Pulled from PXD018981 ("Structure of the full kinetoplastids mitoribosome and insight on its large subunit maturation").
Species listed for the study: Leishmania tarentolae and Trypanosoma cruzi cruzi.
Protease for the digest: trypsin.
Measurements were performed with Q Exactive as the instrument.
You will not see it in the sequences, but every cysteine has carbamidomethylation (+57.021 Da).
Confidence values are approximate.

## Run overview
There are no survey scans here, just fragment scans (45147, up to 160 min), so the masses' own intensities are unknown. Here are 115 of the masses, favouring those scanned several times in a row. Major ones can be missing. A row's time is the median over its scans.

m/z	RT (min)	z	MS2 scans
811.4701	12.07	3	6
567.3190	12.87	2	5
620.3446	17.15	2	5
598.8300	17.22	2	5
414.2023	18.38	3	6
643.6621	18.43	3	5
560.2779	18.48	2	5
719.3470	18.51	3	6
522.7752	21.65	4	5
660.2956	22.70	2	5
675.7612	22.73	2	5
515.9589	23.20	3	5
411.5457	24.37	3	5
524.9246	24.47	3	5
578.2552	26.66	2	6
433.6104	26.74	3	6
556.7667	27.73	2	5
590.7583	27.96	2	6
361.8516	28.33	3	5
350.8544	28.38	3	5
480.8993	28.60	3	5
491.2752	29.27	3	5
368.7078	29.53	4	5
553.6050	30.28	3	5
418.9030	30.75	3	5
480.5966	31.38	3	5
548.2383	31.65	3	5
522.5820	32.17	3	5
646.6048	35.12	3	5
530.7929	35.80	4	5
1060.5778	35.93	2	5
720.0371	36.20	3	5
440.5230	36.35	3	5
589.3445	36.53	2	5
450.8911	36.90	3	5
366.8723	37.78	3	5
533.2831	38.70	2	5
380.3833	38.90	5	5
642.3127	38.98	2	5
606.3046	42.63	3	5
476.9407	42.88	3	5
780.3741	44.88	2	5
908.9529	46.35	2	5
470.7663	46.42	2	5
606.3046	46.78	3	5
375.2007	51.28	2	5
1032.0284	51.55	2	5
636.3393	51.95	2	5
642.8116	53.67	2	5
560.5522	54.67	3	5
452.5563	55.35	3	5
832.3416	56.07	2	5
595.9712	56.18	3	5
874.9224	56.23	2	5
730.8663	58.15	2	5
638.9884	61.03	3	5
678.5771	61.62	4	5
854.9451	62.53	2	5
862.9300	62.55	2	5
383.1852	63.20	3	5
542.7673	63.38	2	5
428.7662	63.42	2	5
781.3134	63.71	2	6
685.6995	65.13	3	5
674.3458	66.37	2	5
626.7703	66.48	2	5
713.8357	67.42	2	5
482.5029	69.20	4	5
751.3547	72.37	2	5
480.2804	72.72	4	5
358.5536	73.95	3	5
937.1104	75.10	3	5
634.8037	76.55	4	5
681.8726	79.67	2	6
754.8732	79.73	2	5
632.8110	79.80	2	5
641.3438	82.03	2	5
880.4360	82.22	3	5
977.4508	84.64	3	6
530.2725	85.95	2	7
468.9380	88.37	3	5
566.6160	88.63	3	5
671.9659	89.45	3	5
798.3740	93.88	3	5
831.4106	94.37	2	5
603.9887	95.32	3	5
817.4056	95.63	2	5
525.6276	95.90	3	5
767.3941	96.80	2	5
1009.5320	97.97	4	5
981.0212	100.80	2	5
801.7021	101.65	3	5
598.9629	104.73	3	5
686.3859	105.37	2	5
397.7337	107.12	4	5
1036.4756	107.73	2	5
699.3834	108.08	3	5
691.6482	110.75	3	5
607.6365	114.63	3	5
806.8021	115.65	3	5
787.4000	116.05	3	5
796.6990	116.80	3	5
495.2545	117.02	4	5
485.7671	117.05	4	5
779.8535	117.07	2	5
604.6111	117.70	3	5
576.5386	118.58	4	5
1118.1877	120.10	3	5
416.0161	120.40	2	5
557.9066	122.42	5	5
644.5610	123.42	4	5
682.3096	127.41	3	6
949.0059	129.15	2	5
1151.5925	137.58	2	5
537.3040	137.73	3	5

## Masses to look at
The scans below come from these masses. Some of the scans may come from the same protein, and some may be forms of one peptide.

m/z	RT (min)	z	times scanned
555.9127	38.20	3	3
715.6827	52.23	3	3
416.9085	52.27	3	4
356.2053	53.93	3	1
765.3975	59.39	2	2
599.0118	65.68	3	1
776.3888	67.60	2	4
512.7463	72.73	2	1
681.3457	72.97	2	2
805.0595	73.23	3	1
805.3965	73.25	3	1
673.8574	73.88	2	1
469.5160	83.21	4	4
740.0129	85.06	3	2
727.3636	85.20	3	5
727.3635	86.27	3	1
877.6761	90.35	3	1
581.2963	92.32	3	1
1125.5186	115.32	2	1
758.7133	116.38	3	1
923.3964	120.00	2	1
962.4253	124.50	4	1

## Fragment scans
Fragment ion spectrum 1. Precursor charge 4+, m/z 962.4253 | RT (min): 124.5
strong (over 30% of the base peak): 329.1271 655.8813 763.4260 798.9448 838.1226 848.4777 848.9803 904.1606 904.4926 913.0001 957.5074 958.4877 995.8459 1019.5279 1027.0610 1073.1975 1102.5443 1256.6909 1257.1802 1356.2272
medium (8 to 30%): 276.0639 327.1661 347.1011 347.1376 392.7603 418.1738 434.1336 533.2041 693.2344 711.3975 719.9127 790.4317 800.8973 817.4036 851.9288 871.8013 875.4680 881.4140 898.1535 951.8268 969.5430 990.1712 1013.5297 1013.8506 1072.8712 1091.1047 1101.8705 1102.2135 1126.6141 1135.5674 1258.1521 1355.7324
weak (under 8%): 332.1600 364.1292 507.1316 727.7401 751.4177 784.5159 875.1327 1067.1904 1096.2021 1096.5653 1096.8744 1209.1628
Top candidate: unidentified

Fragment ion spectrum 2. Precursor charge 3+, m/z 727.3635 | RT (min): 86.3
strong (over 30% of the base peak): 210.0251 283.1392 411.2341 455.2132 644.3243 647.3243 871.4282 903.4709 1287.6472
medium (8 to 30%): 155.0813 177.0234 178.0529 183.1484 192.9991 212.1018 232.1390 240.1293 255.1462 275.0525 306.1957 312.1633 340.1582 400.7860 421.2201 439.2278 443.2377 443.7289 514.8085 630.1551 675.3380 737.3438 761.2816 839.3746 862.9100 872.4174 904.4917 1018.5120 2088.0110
Top candidate: VGPGGAPIEDPTADQKTQWGR, 0.90
Source protein: Uncharacterized protein (C3747_22g74, A0A2V2XCZ8, Trypanosoma cruzi)
Matched peaks:
- internal GP, 155.0813
- internal GPG, 212.1018
- y2+, 232.1390
- internal PGGA, 283.1392
- a6+, 411.2341
- b6-H2O+, 421.2201
- b6+, 439.2278
- y7-H2O++, 443.2377
- y7-NH3++, 443.7289
- internal PIED, 455.2132
- y11++, 644.3243
- y5+, 647.3243
- y15-NH3++, 862.9100
- y15++, 871.4282
- y7+, 903.4709
- y8+, 1018.5120
- y11+, 1287.6472

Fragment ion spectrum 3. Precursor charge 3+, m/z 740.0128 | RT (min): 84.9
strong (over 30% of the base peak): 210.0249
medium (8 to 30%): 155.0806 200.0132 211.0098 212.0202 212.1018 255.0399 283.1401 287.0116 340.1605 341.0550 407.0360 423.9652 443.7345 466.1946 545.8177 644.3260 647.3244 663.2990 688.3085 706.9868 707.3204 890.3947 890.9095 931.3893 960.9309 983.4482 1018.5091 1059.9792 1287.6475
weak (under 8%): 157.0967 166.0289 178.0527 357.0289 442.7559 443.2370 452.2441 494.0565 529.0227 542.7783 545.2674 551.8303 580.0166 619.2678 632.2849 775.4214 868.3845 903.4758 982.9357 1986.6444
Relative to scan 2, this peptide measures about 37.95 Da heavier. The peaks in common include that scan's y5+, y7+, y8+, y11+ and y11++. Shifted by that mass, divided by the ion's charge: that scan's y15++ to 890.3947.
Top candidate: VGPGGAPIEDPTADQKTQWGR with a calcium ion in place of two protons (+37.947 Da); the site is not settled, 0.90
Source protein: Uncharacterized protein (C3747_22g74, A0A2V2XCZ8, Trypanosoma cruzi)
Matched peaks:
- b2+, 157.0967
- internal GPG, 212.1018
- internal PGGA, 283.1401
- y7-H2O++, 443.2370
- y7-NH3++, 443.7345
- y7++, 452.2441
- y9++, 545.2674
- y11++, 644.3260
- y5+, 647.3244
- y20+++, 706.9868
- y6+, 775.4214
- y15++, 890.3947
- y7+, 903.4758
- b10+, 931.3893
- y18++, 982.9357
- y8+, 1018.5091
- y20++, 1059.9792
- y11+, 1287.6475

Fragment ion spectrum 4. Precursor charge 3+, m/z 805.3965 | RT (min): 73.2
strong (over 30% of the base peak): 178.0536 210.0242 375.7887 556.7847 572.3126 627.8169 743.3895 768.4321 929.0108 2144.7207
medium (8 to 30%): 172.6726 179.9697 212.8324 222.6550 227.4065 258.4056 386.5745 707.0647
Top candidate: SGEKEVLPACSPQCTPVTPAQR isolated at M+2, 0.60
Source protein: Uncharacterized protein (ECC02_001641, A0A7J6YF79, Trypanosoma cruzi), if the peptide is right
Matched peaks:
- y5+, 572.3126
- y11++, 627.8169
- b7+, 743.3895
- y7+, 768.4321

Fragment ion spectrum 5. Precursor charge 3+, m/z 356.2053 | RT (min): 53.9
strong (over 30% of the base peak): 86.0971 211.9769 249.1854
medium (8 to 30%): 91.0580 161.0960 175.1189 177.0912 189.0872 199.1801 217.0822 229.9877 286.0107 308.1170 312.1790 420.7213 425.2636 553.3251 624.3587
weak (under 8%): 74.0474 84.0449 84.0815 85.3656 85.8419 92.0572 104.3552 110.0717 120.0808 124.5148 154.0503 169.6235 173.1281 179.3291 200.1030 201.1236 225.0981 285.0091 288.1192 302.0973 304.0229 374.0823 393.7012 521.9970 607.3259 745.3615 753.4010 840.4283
Top candidate: LLSEAQLHR, 0.99
Source protein: Uncharacterized protein (ECC02_001641, A0A7J6YF79, Trypanosoma cruzi)
Matched peaks:
- imm. E-H2O, 84.0449
- imm. L/I, 86.0971
- imm. H, 110.0717
- internal LS-CO, 173.1281
- y1+, 175.1189
- internal SE-CO, 189.0872
- a2+, 199.1801
- internal AQ, 200.1030
- internal LS, 201.1236
- internal SE, 217.0822
- internal SEA, 288.1192
- y2+, 312.1790
- y7++, 420.7213
- y3+, 425.2636
- y4+, 553.3251
- y5-NH3+, 607.3259
- y5+, 624.3587
- y6+, 753.4010
- y7+, 840.4283

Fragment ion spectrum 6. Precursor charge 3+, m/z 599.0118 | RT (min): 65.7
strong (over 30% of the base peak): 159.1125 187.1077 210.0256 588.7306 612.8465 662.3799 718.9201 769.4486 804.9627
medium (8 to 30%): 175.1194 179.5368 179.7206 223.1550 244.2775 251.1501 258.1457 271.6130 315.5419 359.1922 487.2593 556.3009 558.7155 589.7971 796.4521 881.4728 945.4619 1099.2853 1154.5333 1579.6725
Top candidate: SVATIVINRKPEAPSGR, 0.99
Source protein: Uncharacterized protein (ECC02_001641, A0A7J6YF79, Trypanosoma cruzi)
Matched peaks:
- a2+, 159.1125
- y1+, 175.1194
- b2+, 187.1077
- b3+, 258.1457
- b4+, 359.1922
- y5+, 487.2593
- y10++, 556.3009
- y11++, 612.8465
- y12++, 662.3799
- y13++, 718.9201
- y14++, 769.4486
- y15-NH3++, 796.4521
- y15++, 804.9627

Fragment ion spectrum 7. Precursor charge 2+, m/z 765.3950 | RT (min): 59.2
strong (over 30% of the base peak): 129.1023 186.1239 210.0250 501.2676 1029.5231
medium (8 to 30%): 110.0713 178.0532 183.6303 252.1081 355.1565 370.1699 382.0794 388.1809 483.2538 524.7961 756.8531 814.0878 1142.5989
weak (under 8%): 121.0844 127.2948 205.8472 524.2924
Top candidate: DSGKIPEQLATNEK, 0.60
Source protein: Uncharacterized protein (ECC02_001641, A0A7J6YF79, Trypanosoma cruzi), if the peptide is right
Matched peaks:
- y1-H2O+, 129.1023
- b4-H2O+, 370.1699
- b4+, 388.1809
- b5-H2O+, 483.2538
- b5+, 501.2676
- y9+, 1029.5231
- y10+, 1142.5989

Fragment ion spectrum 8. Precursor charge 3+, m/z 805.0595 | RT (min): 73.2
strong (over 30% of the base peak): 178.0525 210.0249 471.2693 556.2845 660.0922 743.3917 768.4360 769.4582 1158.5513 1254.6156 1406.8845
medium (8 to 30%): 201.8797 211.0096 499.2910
Top candidate: SGEKEVLPACSPQCTPVTPAQR isolated at M+1, 0.60
Source protein: Uncharacterized protein (ECC02_001641, A0A7J6YF79, Trypanosoma cruzi), if the peptide is right
Matched peaks:
- y4+, 471.2693
- b7+, 743.3917
- y7+, 768.4360
- b11+, 1158.5513
- y11+, 1254.6156

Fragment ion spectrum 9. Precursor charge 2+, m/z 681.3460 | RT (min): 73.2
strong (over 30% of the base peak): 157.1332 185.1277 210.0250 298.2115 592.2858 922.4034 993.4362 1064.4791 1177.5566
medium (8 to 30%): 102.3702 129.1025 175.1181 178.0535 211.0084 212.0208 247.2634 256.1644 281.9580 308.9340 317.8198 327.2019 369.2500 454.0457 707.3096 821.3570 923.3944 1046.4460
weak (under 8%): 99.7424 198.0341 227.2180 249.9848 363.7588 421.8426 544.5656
Top candidate: AILAATNDGCSLR, 0.99
Source protein: Uncharacterized protein (ECC02_001641, A0A7J6YF79, Trypanosoma cruzi)
Matched peaks:
- a2+, 157.1332
- y1+, 175.1181
- b2+, 185.1277
- internal LAA, 256.1644
- b3+, 298.2115
- b4+, 369.2500
- y5+, 592.2858
- y6+, 707.3096
- y7+, 821.3570
- y8+, 922.4034
- y9+, 993.4362
- y10+, 1064.4791
- y11+, 1177.5566

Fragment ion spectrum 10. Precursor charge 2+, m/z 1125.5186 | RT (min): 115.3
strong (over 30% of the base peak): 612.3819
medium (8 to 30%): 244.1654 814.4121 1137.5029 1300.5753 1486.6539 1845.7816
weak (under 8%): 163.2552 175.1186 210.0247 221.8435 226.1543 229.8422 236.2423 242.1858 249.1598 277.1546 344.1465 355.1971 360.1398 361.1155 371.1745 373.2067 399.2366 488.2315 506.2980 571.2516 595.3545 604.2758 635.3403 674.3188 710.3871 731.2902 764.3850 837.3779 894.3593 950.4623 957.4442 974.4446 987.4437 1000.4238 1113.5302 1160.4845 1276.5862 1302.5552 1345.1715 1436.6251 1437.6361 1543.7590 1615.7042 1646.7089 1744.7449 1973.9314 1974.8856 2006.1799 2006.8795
Top candidate: YLKTEEWYYCPLCAEPK, 0.99
Source protein: Uncharacterized protein (Tc00.1047053506559.314, Q4E598, Trypanosoma cruzi)
Matched peaks:
- y2-H2O+, 226.1543
- internal LK, 242.1858
- y2+, 244.1654
- a2+, 249.1598
- b2+, 277.1546
- y3-H2O+, 355.1971
- internal TEE, 360.1398
- internal CAE, 361.1155
- internal CPL, 371.1745
- y3+, 373.2067
- b4+, 506.2980
- internal PLCAE, 571.2516
- y5+, 604.2758
- b5+, 635.3403
- b6+, 764.3850
- y7+, 814.4121
- b7+, 950.4623
- y8+, 974.4446
- y15++, 987.4437
- b8+, 1113.5302
- y9+, 1137.5029
- b9+, 1276.5862
- y10+, 1300.5753
- b10+, 1436.6251
- b10+ isotope, 1437.6361
- y11+, 1486.6539
- y12+, 1615.7042
- y13+, 1744.7449
- y14+, 1845.7816
- b15+, 2006.8795

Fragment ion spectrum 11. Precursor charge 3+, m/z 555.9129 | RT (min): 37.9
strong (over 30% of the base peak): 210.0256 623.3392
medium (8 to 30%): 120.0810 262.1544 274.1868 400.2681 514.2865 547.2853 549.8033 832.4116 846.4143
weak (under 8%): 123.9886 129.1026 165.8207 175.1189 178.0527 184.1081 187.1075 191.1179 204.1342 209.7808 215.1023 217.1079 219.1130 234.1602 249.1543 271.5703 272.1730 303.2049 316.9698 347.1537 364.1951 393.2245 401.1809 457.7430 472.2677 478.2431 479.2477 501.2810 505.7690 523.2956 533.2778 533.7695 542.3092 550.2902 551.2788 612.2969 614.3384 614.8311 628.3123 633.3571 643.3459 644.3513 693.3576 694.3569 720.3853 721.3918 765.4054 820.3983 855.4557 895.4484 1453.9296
Top candidate: none found

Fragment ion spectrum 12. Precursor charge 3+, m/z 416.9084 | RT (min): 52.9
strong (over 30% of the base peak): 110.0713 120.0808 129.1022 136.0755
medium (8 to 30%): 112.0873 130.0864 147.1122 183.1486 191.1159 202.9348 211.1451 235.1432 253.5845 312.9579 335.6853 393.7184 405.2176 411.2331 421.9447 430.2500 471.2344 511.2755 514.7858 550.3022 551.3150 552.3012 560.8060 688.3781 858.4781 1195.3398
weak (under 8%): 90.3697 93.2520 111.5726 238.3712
Top candidate: KVYGLHFKEK, 0.99
Source protein: Uncharacterized protein (Tc00.1047053506559.314, Q4E598, Trypanosoma cruzi)
Matched peaks:
- imm. H, 110.0713
- imm. F, 120.0808
- y1-H2O+, 129.1022
- y1-NH3+, 130.0864
- imm. Y, 136.0755
- y1+, 147.1122
- b2-NH3+, 211.1451
- y5-H2O++, 335.6853
- precursor-NH3+++, 411.2331
- internal YGLH, 471.2344
- y8++, 511.2755
- y4+, 551.3150
- y9-NH3++, 552.3012
- y9++, 560.8060
- y5+, 688.3781
- y7+, 858.4781

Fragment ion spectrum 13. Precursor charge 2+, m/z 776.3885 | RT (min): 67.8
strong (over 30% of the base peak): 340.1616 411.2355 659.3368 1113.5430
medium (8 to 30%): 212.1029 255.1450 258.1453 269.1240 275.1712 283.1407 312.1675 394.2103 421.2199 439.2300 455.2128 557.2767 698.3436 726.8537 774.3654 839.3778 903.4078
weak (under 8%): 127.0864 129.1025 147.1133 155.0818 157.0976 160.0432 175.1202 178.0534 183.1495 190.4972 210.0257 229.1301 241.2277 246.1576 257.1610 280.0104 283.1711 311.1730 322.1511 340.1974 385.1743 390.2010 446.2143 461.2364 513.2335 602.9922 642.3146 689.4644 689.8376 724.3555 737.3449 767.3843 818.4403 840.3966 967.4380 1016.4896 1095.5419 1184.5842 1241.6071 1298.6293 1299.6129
Relative to scan 2, this peptide measures about 628.31 Da lighter. Shared peaks include that scan's b6+. Shifted by that mass, divided by the ion's charge: that scan's y7+ to 275.1712 (y2+ here), y8+ to 390.2010 (y3+ here), y11+ to 659.3368 (y6+ here), y15++ to 557.2767 (y10++ here).
Top candidate: VGPGGAPIEDPTADQK, 0.99
Source protein: Uncharacterized protein (C3747_22g74, A0A2V2XCZ8, Trypanosoma cruzi)
Matched peaks:
- internal GP-CO, 127.0864
- a2+, 129.1025
- y1+, 147.1133
- internal GP, 155.0818
- b2+, 157.0976
- internal GPG, 212.1029
- y2-H2O+, 257.1610
- y2-NH3+, 258.1453
- internal GPGG, 269.1240
- y2+, 275.1712
- internal PGGA, 283.1407
- b4+, 311.1730
- internal DPTA, 385.1743
- y3+, 390.2010
- a6+, 411.2355
- b6-H2O+, 421.2199
- b6+, 439.2300
- internal PIED, 455.2128
- y4+, 461.2364
- internal PTADQ, 513.2335
- y10++, 557.2767
- y6-NH3+, 642.3146
- y6+, 659.3368
- y14++, 698.3436
- y15++, 726.8537
- precursor-H2O++, 767.3843
- y7+, 774.3654
- y8+, 903.4078
- y9+, 1016.4896
- y10-H2O+, 1095.5419
- y10+, 1113.5430
- y11+, 1184.5842
- y12+, 1241.6071
- y13+, 1298.6293

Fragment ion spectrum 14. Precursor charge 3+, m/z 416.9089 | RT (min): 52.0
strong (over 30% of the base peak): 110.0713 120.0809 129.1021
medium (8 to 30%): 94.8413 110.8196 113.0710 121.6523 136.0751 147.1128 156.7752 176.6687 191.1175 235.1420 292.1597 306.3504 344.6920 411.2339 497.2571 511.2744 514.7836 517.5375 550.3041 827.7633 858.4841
Same precursor as scan 12. Shared peaks include scan 12's y1+, y7+ and y8++.
Top candidate: KVYGLHFKEK, 0.90
Source protein: Uncharacterized protein (Tc00.1047053506559.314, Q4E598, Trypanosoma cruzi)
Matched peaks:
- imm. H, 110.0713
- imm. F, 120.0809
- y1-H2O+, 129.1021
- imm. Y, 136.0751
- y1+, 147.1128
- y5++, 344.6920
- precursor-NH3+++, 411.2339
- y8++, 511.2744
- y7+, 858.4841

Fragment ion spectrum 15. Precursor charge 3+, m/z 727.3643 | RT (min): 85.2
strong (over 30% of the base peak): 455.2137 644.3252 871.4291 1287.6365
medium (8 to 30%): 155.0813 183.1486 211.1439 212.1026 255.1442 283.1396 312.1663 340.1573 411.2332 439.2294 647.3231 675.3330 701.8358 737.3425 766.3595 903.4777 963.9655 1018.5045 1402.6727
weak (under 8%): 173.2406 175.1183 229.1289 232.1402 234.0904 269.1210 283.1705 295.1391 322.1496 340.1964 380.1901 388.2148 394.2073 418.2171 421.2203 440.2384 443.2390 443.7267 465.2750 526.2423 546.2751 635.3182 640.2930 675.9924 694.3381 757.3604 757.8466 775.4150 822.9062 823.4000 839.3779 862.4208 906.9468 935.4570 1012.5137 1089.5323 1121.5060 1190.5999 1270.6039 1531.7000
Same precursor as scan 2. Shared peaks include that scan's b6+, y2+, y5+, y7+, y8+, y11+, y11++ and y15++.
Top candidate: VGPGGAPIEDPTADQKTQWGR, 0.99
Source protein: Uncharacterized protein (C3747_22g74, A0A2V2XCZ8, Trypanosoma cruzi)
Matched peaks:
- internal GP, 155.0813
- y1+, 175.1183
- internal PI-CO, 183.1486
- internal PI, 211.1439
- internal GPG, 212.1026
- y2+, 232.1402
- internal PGGA, 283.1396
- internal PGGAP, 380.1901
- y6++, 388.2148
- a6+, 411.2332
- y3+, 418.2171
- b6-H2O+, 421.2203
- b6+, 439.2294
- y7-H2O++, 443.2390
- y7-NH3++, 443.7267
- internal PIED, 455.2137
- y4+, 546.2751
- y11-H2O++, 635.3182
- y11++, 644.3252
- y5+, 647.3231
- y19+++, 675.3330
- y20+++, 694.3381
- y12++, 701.8358
- y13-H2O++, 757.3604
- y13-NH3++, 757.8466
- y13++, 766.3595
- y6+, 775.4150
- y14++, 822.9062
- y15-H2O++, 862.4208
- y15++, 871.4291
- y7+, 903.4777
- y16++, 906.9468
- y17++, 935.4570
- y18++, 963.9655
- y8+, 1018.5045
- y9+, 1089.5323
- y10+, 1190.5999
- y11-NH3+, 1270.6039
- y11+, 1287.6365
- y12+, 1402.6727
- y13+, 1531.7000

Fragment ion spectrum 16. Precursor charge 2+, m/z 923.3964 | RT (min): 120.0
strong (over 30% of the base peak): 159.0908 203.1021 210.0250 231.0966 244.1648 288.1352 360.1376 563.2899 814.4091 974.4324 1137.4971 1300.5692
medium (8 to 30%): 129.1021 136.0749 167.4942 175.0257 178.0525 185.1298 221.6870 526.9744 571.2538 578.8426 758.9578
Compared with scan 10, this peptide measures about 404.24 Da lighter. The peaks in common include scan 10's y2+, y7+, y8+, y9+ and y10+. Shifted by that mass: that scan's b5+ to 231.0966 (b2+ here), b6+ to 360.1376 (b3+ here).
Top candidate: TEEWYYCPLCAEPK, 0.99
Source protein: Uncharacterized protein (Tc00.1047053506559.314, Q4E598, Trypanosoma cruzi)
Matched peaks:
- y1-H2O+, 129.1021
- imm. Y, 136.0749
- imm. W, 159.0908
- a2+, 203.1021
- b2+, 231.0966
- y2+, 244.1648
- b3+, 360.1376
- internal PLCAE, 571.2538
- y7+, 814.4091
- y8+, 974.4324
- y9+, 1137.4971
- y10+, 1300.5692

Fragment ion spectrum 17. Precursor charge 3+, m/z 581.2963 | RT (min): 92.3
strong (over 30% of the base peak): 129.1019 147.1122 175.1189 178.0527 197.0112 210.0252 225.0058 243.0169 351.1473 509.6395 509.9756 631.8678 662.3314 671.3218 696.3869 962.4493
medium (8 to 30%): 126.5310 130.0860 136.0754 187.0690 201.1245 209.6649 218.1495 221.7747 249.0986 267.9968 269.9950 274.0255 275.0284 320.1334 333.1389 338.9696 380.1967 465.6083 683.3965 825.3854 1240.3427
Top candidate: LSSLHELHYGDALMR, 0.90
Source protein: Uncharacterized protein (ECC02_001641, A0A7J6YF79, Trypanosoma cruzi)
Matched peaks:
- imm. Y, 136.0754
- y1+, 175.1189
- b2+, 201.1245
- y6+, 662.3314
- y11++, 671.3218
- y7+, 825.3854
- y8+, 962.4493

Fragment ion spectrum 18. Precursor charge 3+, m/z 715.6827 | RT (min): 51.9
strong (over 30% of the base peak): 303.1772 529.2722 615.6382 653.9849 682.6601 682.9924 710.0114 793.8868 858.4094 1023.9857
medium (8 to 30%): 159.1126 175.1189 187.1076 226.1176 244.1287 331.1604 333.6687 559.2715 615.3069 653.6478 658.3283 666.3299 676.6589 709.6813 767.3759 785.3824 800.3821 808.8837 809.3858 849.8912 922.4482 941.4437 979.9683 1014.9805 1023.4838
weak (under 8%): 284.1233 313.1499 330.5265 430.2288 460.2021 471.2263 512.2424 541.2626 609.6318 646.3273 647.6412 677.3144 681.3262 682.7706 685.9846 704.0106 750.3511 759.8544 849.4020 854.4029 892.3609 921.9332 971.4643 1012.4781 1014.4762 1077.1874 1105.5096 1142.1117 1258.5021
Top candidate: VSDKEGVDRFASSTHPEQR, 0.99
Source protein: Uncharacterized protein (C3747_22g74, A0A2V2XCZ8, Trypanosoma cruzi)
Matched peaks:
- a2+, 159.1126
- y1+, 175.1189
- b2+, 187.1076
- internal DK, 244.1287
- b3-H2O+, 284.1233
- y2+, 303.1772
- internal SDK-H2O, 313.1499
- internal SDK, 331.1604
- y5++, 333.6687
- b4+, 430.2288
- internal SDKE, 460.2021
- y8++, 471.2263
- y4-NH3+, 512.2424
- y4+, 529.2722
- b5-H2O+, 541.2626
- b5+, 559.2715
- y16+++, 615.3069
- y16+++ isotope, 615.6382
- y17+++, 653.6478
- y17+++ isotope, 653.9849
- y11++, 658.3283
- y5+, 666.3299
- b13-NH3++, 681.3262
- y18+++, 682.6601
- y18+++ isotope, 682.9924
- precursor-H2O+++, 709.6813
- precursor-NH3+++, 710.0114
- y6-NH3+, 750.3511
- y6+, 767.3759
- y14++, 793.8868
- b15++, 808.8837
- b15++ isotope, 809.3858
- y15-H2O++, 849.4020
- y15-NH3++, 849.8912
- y7+, 854.4029
- y15++, 858.4094
- b17++, 921.9332
- y16++, 922.4482
- y8+, 941.4437
- y17++, 979.9683
- y9+, 1012.4781
- y18-H2O++, 1014.4762
- y18-H2O++ isotope, 1014.9805
- y18++, 1023.4838
- y18++ isotope, 1023.9857

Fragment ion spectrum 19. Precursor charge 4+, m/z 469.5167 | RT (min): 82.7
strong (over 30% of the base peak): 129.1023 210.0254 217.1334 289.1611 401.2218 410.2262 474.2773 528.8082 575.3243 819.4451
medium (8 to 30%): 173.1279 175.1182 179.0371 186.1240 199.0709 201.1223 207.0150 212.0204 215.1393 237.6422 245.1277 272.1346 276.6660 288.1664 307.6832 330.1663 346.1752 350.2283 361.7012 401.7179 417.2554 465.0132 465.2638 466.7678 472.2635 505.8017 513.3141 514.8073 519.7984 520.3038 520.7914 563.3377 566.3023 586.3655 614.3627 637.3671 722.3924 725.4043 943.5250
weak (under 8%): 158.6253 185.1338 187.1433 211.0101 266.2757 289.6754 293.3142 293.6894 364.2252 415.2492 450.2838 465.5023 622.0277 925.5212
Top candidate: no confident match

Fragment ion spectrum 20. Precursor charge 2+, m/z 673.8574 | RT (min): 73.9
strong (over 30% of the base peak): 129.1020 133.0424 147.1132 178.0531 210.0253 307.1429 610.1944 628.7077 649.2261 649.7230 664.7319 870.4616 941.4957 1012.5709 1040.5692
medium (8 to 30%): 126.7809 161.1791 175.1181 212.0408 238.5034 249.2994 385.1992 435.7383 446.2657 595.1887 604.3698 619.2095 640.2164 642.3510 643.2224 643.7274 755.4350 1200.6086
Top candidate: IASRDVIDAVCK, 0.99
Source protein: Putative 40S ribosomal protein S13 (C3747_12g240, A0A2V2WHP3, Trypanosoma cruzi)
Matched peaks:
- y1-H2O+, 129.1020
- imm. C(cam), 133.0424
- y1+, 147.1132
- y2+, 307.1429
- b8++, 435.7383
- b6+, 642.3510
- b7+, 755.4350
- b8+, 870.4616
- b9+, 941.4957
- a10+, 1012.5709
- b10+, 1040.5692
- b11+, 1200.6086

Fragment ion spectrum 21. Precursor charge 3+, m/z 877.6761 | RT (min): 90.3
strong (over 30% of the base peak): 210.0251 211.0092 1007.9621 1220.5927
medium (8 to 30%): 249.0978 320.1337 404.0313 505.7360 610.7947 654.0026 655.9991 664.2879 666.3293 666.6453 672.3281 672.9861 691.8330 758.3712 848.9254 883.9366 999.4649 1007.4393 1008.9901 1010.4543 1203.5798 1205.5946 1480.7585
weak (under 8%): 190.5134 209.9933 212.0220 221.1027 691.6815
Top candidate: unidentified

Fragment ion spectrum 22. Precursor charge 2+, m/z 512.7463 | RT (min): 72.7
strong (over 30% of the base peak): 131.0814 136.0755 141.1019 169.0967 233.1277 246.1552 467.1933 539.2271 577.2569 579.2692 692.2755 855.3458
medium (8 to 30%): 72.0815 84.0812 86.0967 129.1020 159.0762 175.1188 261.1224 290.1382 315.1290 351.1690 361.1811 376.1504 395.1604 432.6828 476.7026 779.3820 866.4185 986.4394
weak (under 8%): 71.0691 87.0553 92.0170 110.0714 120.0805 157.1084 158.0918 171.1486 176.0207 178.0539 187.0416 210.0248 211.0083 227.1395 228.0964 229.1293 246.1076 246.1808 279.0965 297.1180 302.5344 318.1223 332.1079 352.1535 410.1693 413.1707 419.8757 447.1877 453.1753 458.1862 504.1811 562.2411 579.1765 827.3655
Top candidate: SASSLPFCR, 0.55
Source protein: Putative 40S ribosomal protein S13 (C3747_12g240, A0A2V2WHP3, Trypanosoma cruzi), if the peptide is right
Matched peaks:
- imm. L/I, 86.0967
- imm. F, 120.0805
- a2+, 131.0814
- y1-H2O+, 157.1084
- y1-NH3+, 158.0918
- b2+, 159.0762
- y1+, 175.1188
- b3-H2O+, 228.0964
- b3+, 246.1076
- y4++, 290.1382
- b4-H2O+, 315.1290
- y2-NH3+, 318.1223
- y4-NH3+, 562.2411
- y4+, 579.2692
- y6+, 779.3820
- y7+, 866.4185

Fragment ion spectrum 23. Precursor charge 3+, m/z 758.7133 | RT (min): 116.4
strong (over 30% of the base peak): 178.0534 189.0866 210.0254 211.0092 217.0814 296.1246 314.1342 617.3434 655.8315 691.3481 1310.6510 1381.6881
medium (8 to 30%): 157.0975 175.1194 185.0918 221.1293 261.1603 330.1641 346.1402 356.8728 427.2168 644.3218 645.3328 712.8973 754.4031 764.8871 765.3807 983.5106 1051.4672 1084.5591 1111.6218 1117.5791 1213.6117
Top candidate: GVYPSELFAPETTQHPIMTR, 0.99
Source protein: Uncharacterized protein (ECC02_001641, A0A7J6YF79, Trypanosoma cruzi)
Matched peaks:
- b2+, 157.0975
- y1+, 175.1194
- internal PS, 185.0918
- internal SE-CO, 189.0866
- internal SE, 217.0814
- internal LF, 261.1603
- internal PSE-H2O, 296.1246
- internal PSE, 314.1342
- internal SEL, 330.1641
- internal PSEL, 427.2168
- y5+, 617.3434
- y11++, 655.8315
- y12++, 691.3481
- y6+, 754.4031
- y13++, 764.8871
- y8+, 983.5106
- y9+, 1084.5591
- y10+, 1213.6117
- y11+, 1310.6510
- y12+, 1381.6881

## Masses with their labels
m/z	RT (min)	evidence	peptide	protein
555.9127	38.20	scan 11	unassigned	-
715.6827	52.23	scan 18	VSDKEGVDRFASSTHPEQR	Uncharacterized protein (A0A2V2XCZ8)
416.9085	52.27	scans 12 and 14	KVYGLHFKEK	Uncharacterized protein (Q4E598)
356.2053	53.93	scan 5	LLSEAQLHR	Uncharacterized protein (A0A7J6YF79)
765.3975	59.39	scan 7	DSGKIPEQLATNEK (uncertain)	Uncharacterized protein (A0A7J6YF79), if the peptide is right
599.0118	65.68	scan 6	SVATIVINRKPEAPSGR	Uncharacterized protein (A0A7J6YF79)
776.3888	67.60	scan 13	VGPGGAPIEDPTADQK	Uncharacterized protein (A0A2V2XCZ8)
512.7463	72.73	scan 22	SASSLPFCR (uncertain)	Putative 40S ribosomal protein S13 (A0A2V2WHP3), if the peptide is right
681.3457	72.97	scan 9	AILAATNDGCSLR	Uncharacterized protein (A0A7J6YF79)
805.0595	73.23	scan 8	SGEKEVLPACSPQCTPVTPAQR isolated at M+1 (uncertain)	Uncharacterized protein (A0A7J6YF79), if the peptide is right
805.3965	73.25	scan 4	SGEKEVLPACSPQCTPVTPAQR isolated at M+2 (uncertain)	Uncharacterized protein (A0A7J6YF79), if the peptide is right
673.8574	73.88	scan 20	IASRDVIDAVCK	Putative 40S ribosomal protein S13 (A0A2V2WHP3)
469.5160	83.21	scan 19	unassigned	-
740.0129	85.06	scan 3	VGPGGAPIEDPTADQKTQWGR with a calcium ion in place of two protons (+37.947 Da); the site is not settled	Uncharacterized protein (A0A2V2XCZ8)
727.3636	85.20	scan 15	VGPGGAPIEDPTADQKTQWGR	Uncharacterized protein (A0A2V2XCZ8)
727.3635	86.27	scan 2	VGPGGAPIEDPTADQKTQWGR	Uncharacterized protein (A0A2V2XCZ8)
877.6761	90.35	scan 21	unassigned	-
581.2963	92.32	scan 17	LSSLHELHYGDALMR	Uncharacterized protein (A0A7J6YF79)
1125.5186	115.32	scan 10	YLKTEEWYYCPLCAEPK	Uncharacterized protein (Q4E598)
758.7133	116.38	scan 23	GVYPSELFAPETTQHPIMTR	Uncharacterized protein (A0A7J6YF79)
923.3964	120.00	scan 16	TEEWYYCPLCAEPK	Uncharacterized protein (Q4E598)
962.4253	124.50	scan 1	unassigned	-

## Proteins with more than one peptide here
- Scans 2, 3, 13, 15 and 18: 3 peptides of Uncharacterized protein (C3747_22g74, A0A2V2XCZ8, Trypanosoma cruzi). These scans cover residues 1106-1124 and 1132-1152 of its 1152 residues.
- Scans 5, 6, 9, 17 and 23: 5 peptides of Uncharacterized protein (ECC02_001641, A0A7J6YF79, Trypanosoma cruzi). These scans cover residues 139-147, 196-210, 705-724, 1429-1445 and 1606-1618 of its 1755 residues. Scans 4, 7 and 8 may belong here too.
- Scans 10, 12, 14 and 16: 3 peptides of Uncharacterized protein (Tc00.1047053506559.314, Q4E598, Trypanosoma cruzi). These scans cover residues 38-64 of its 80 residues.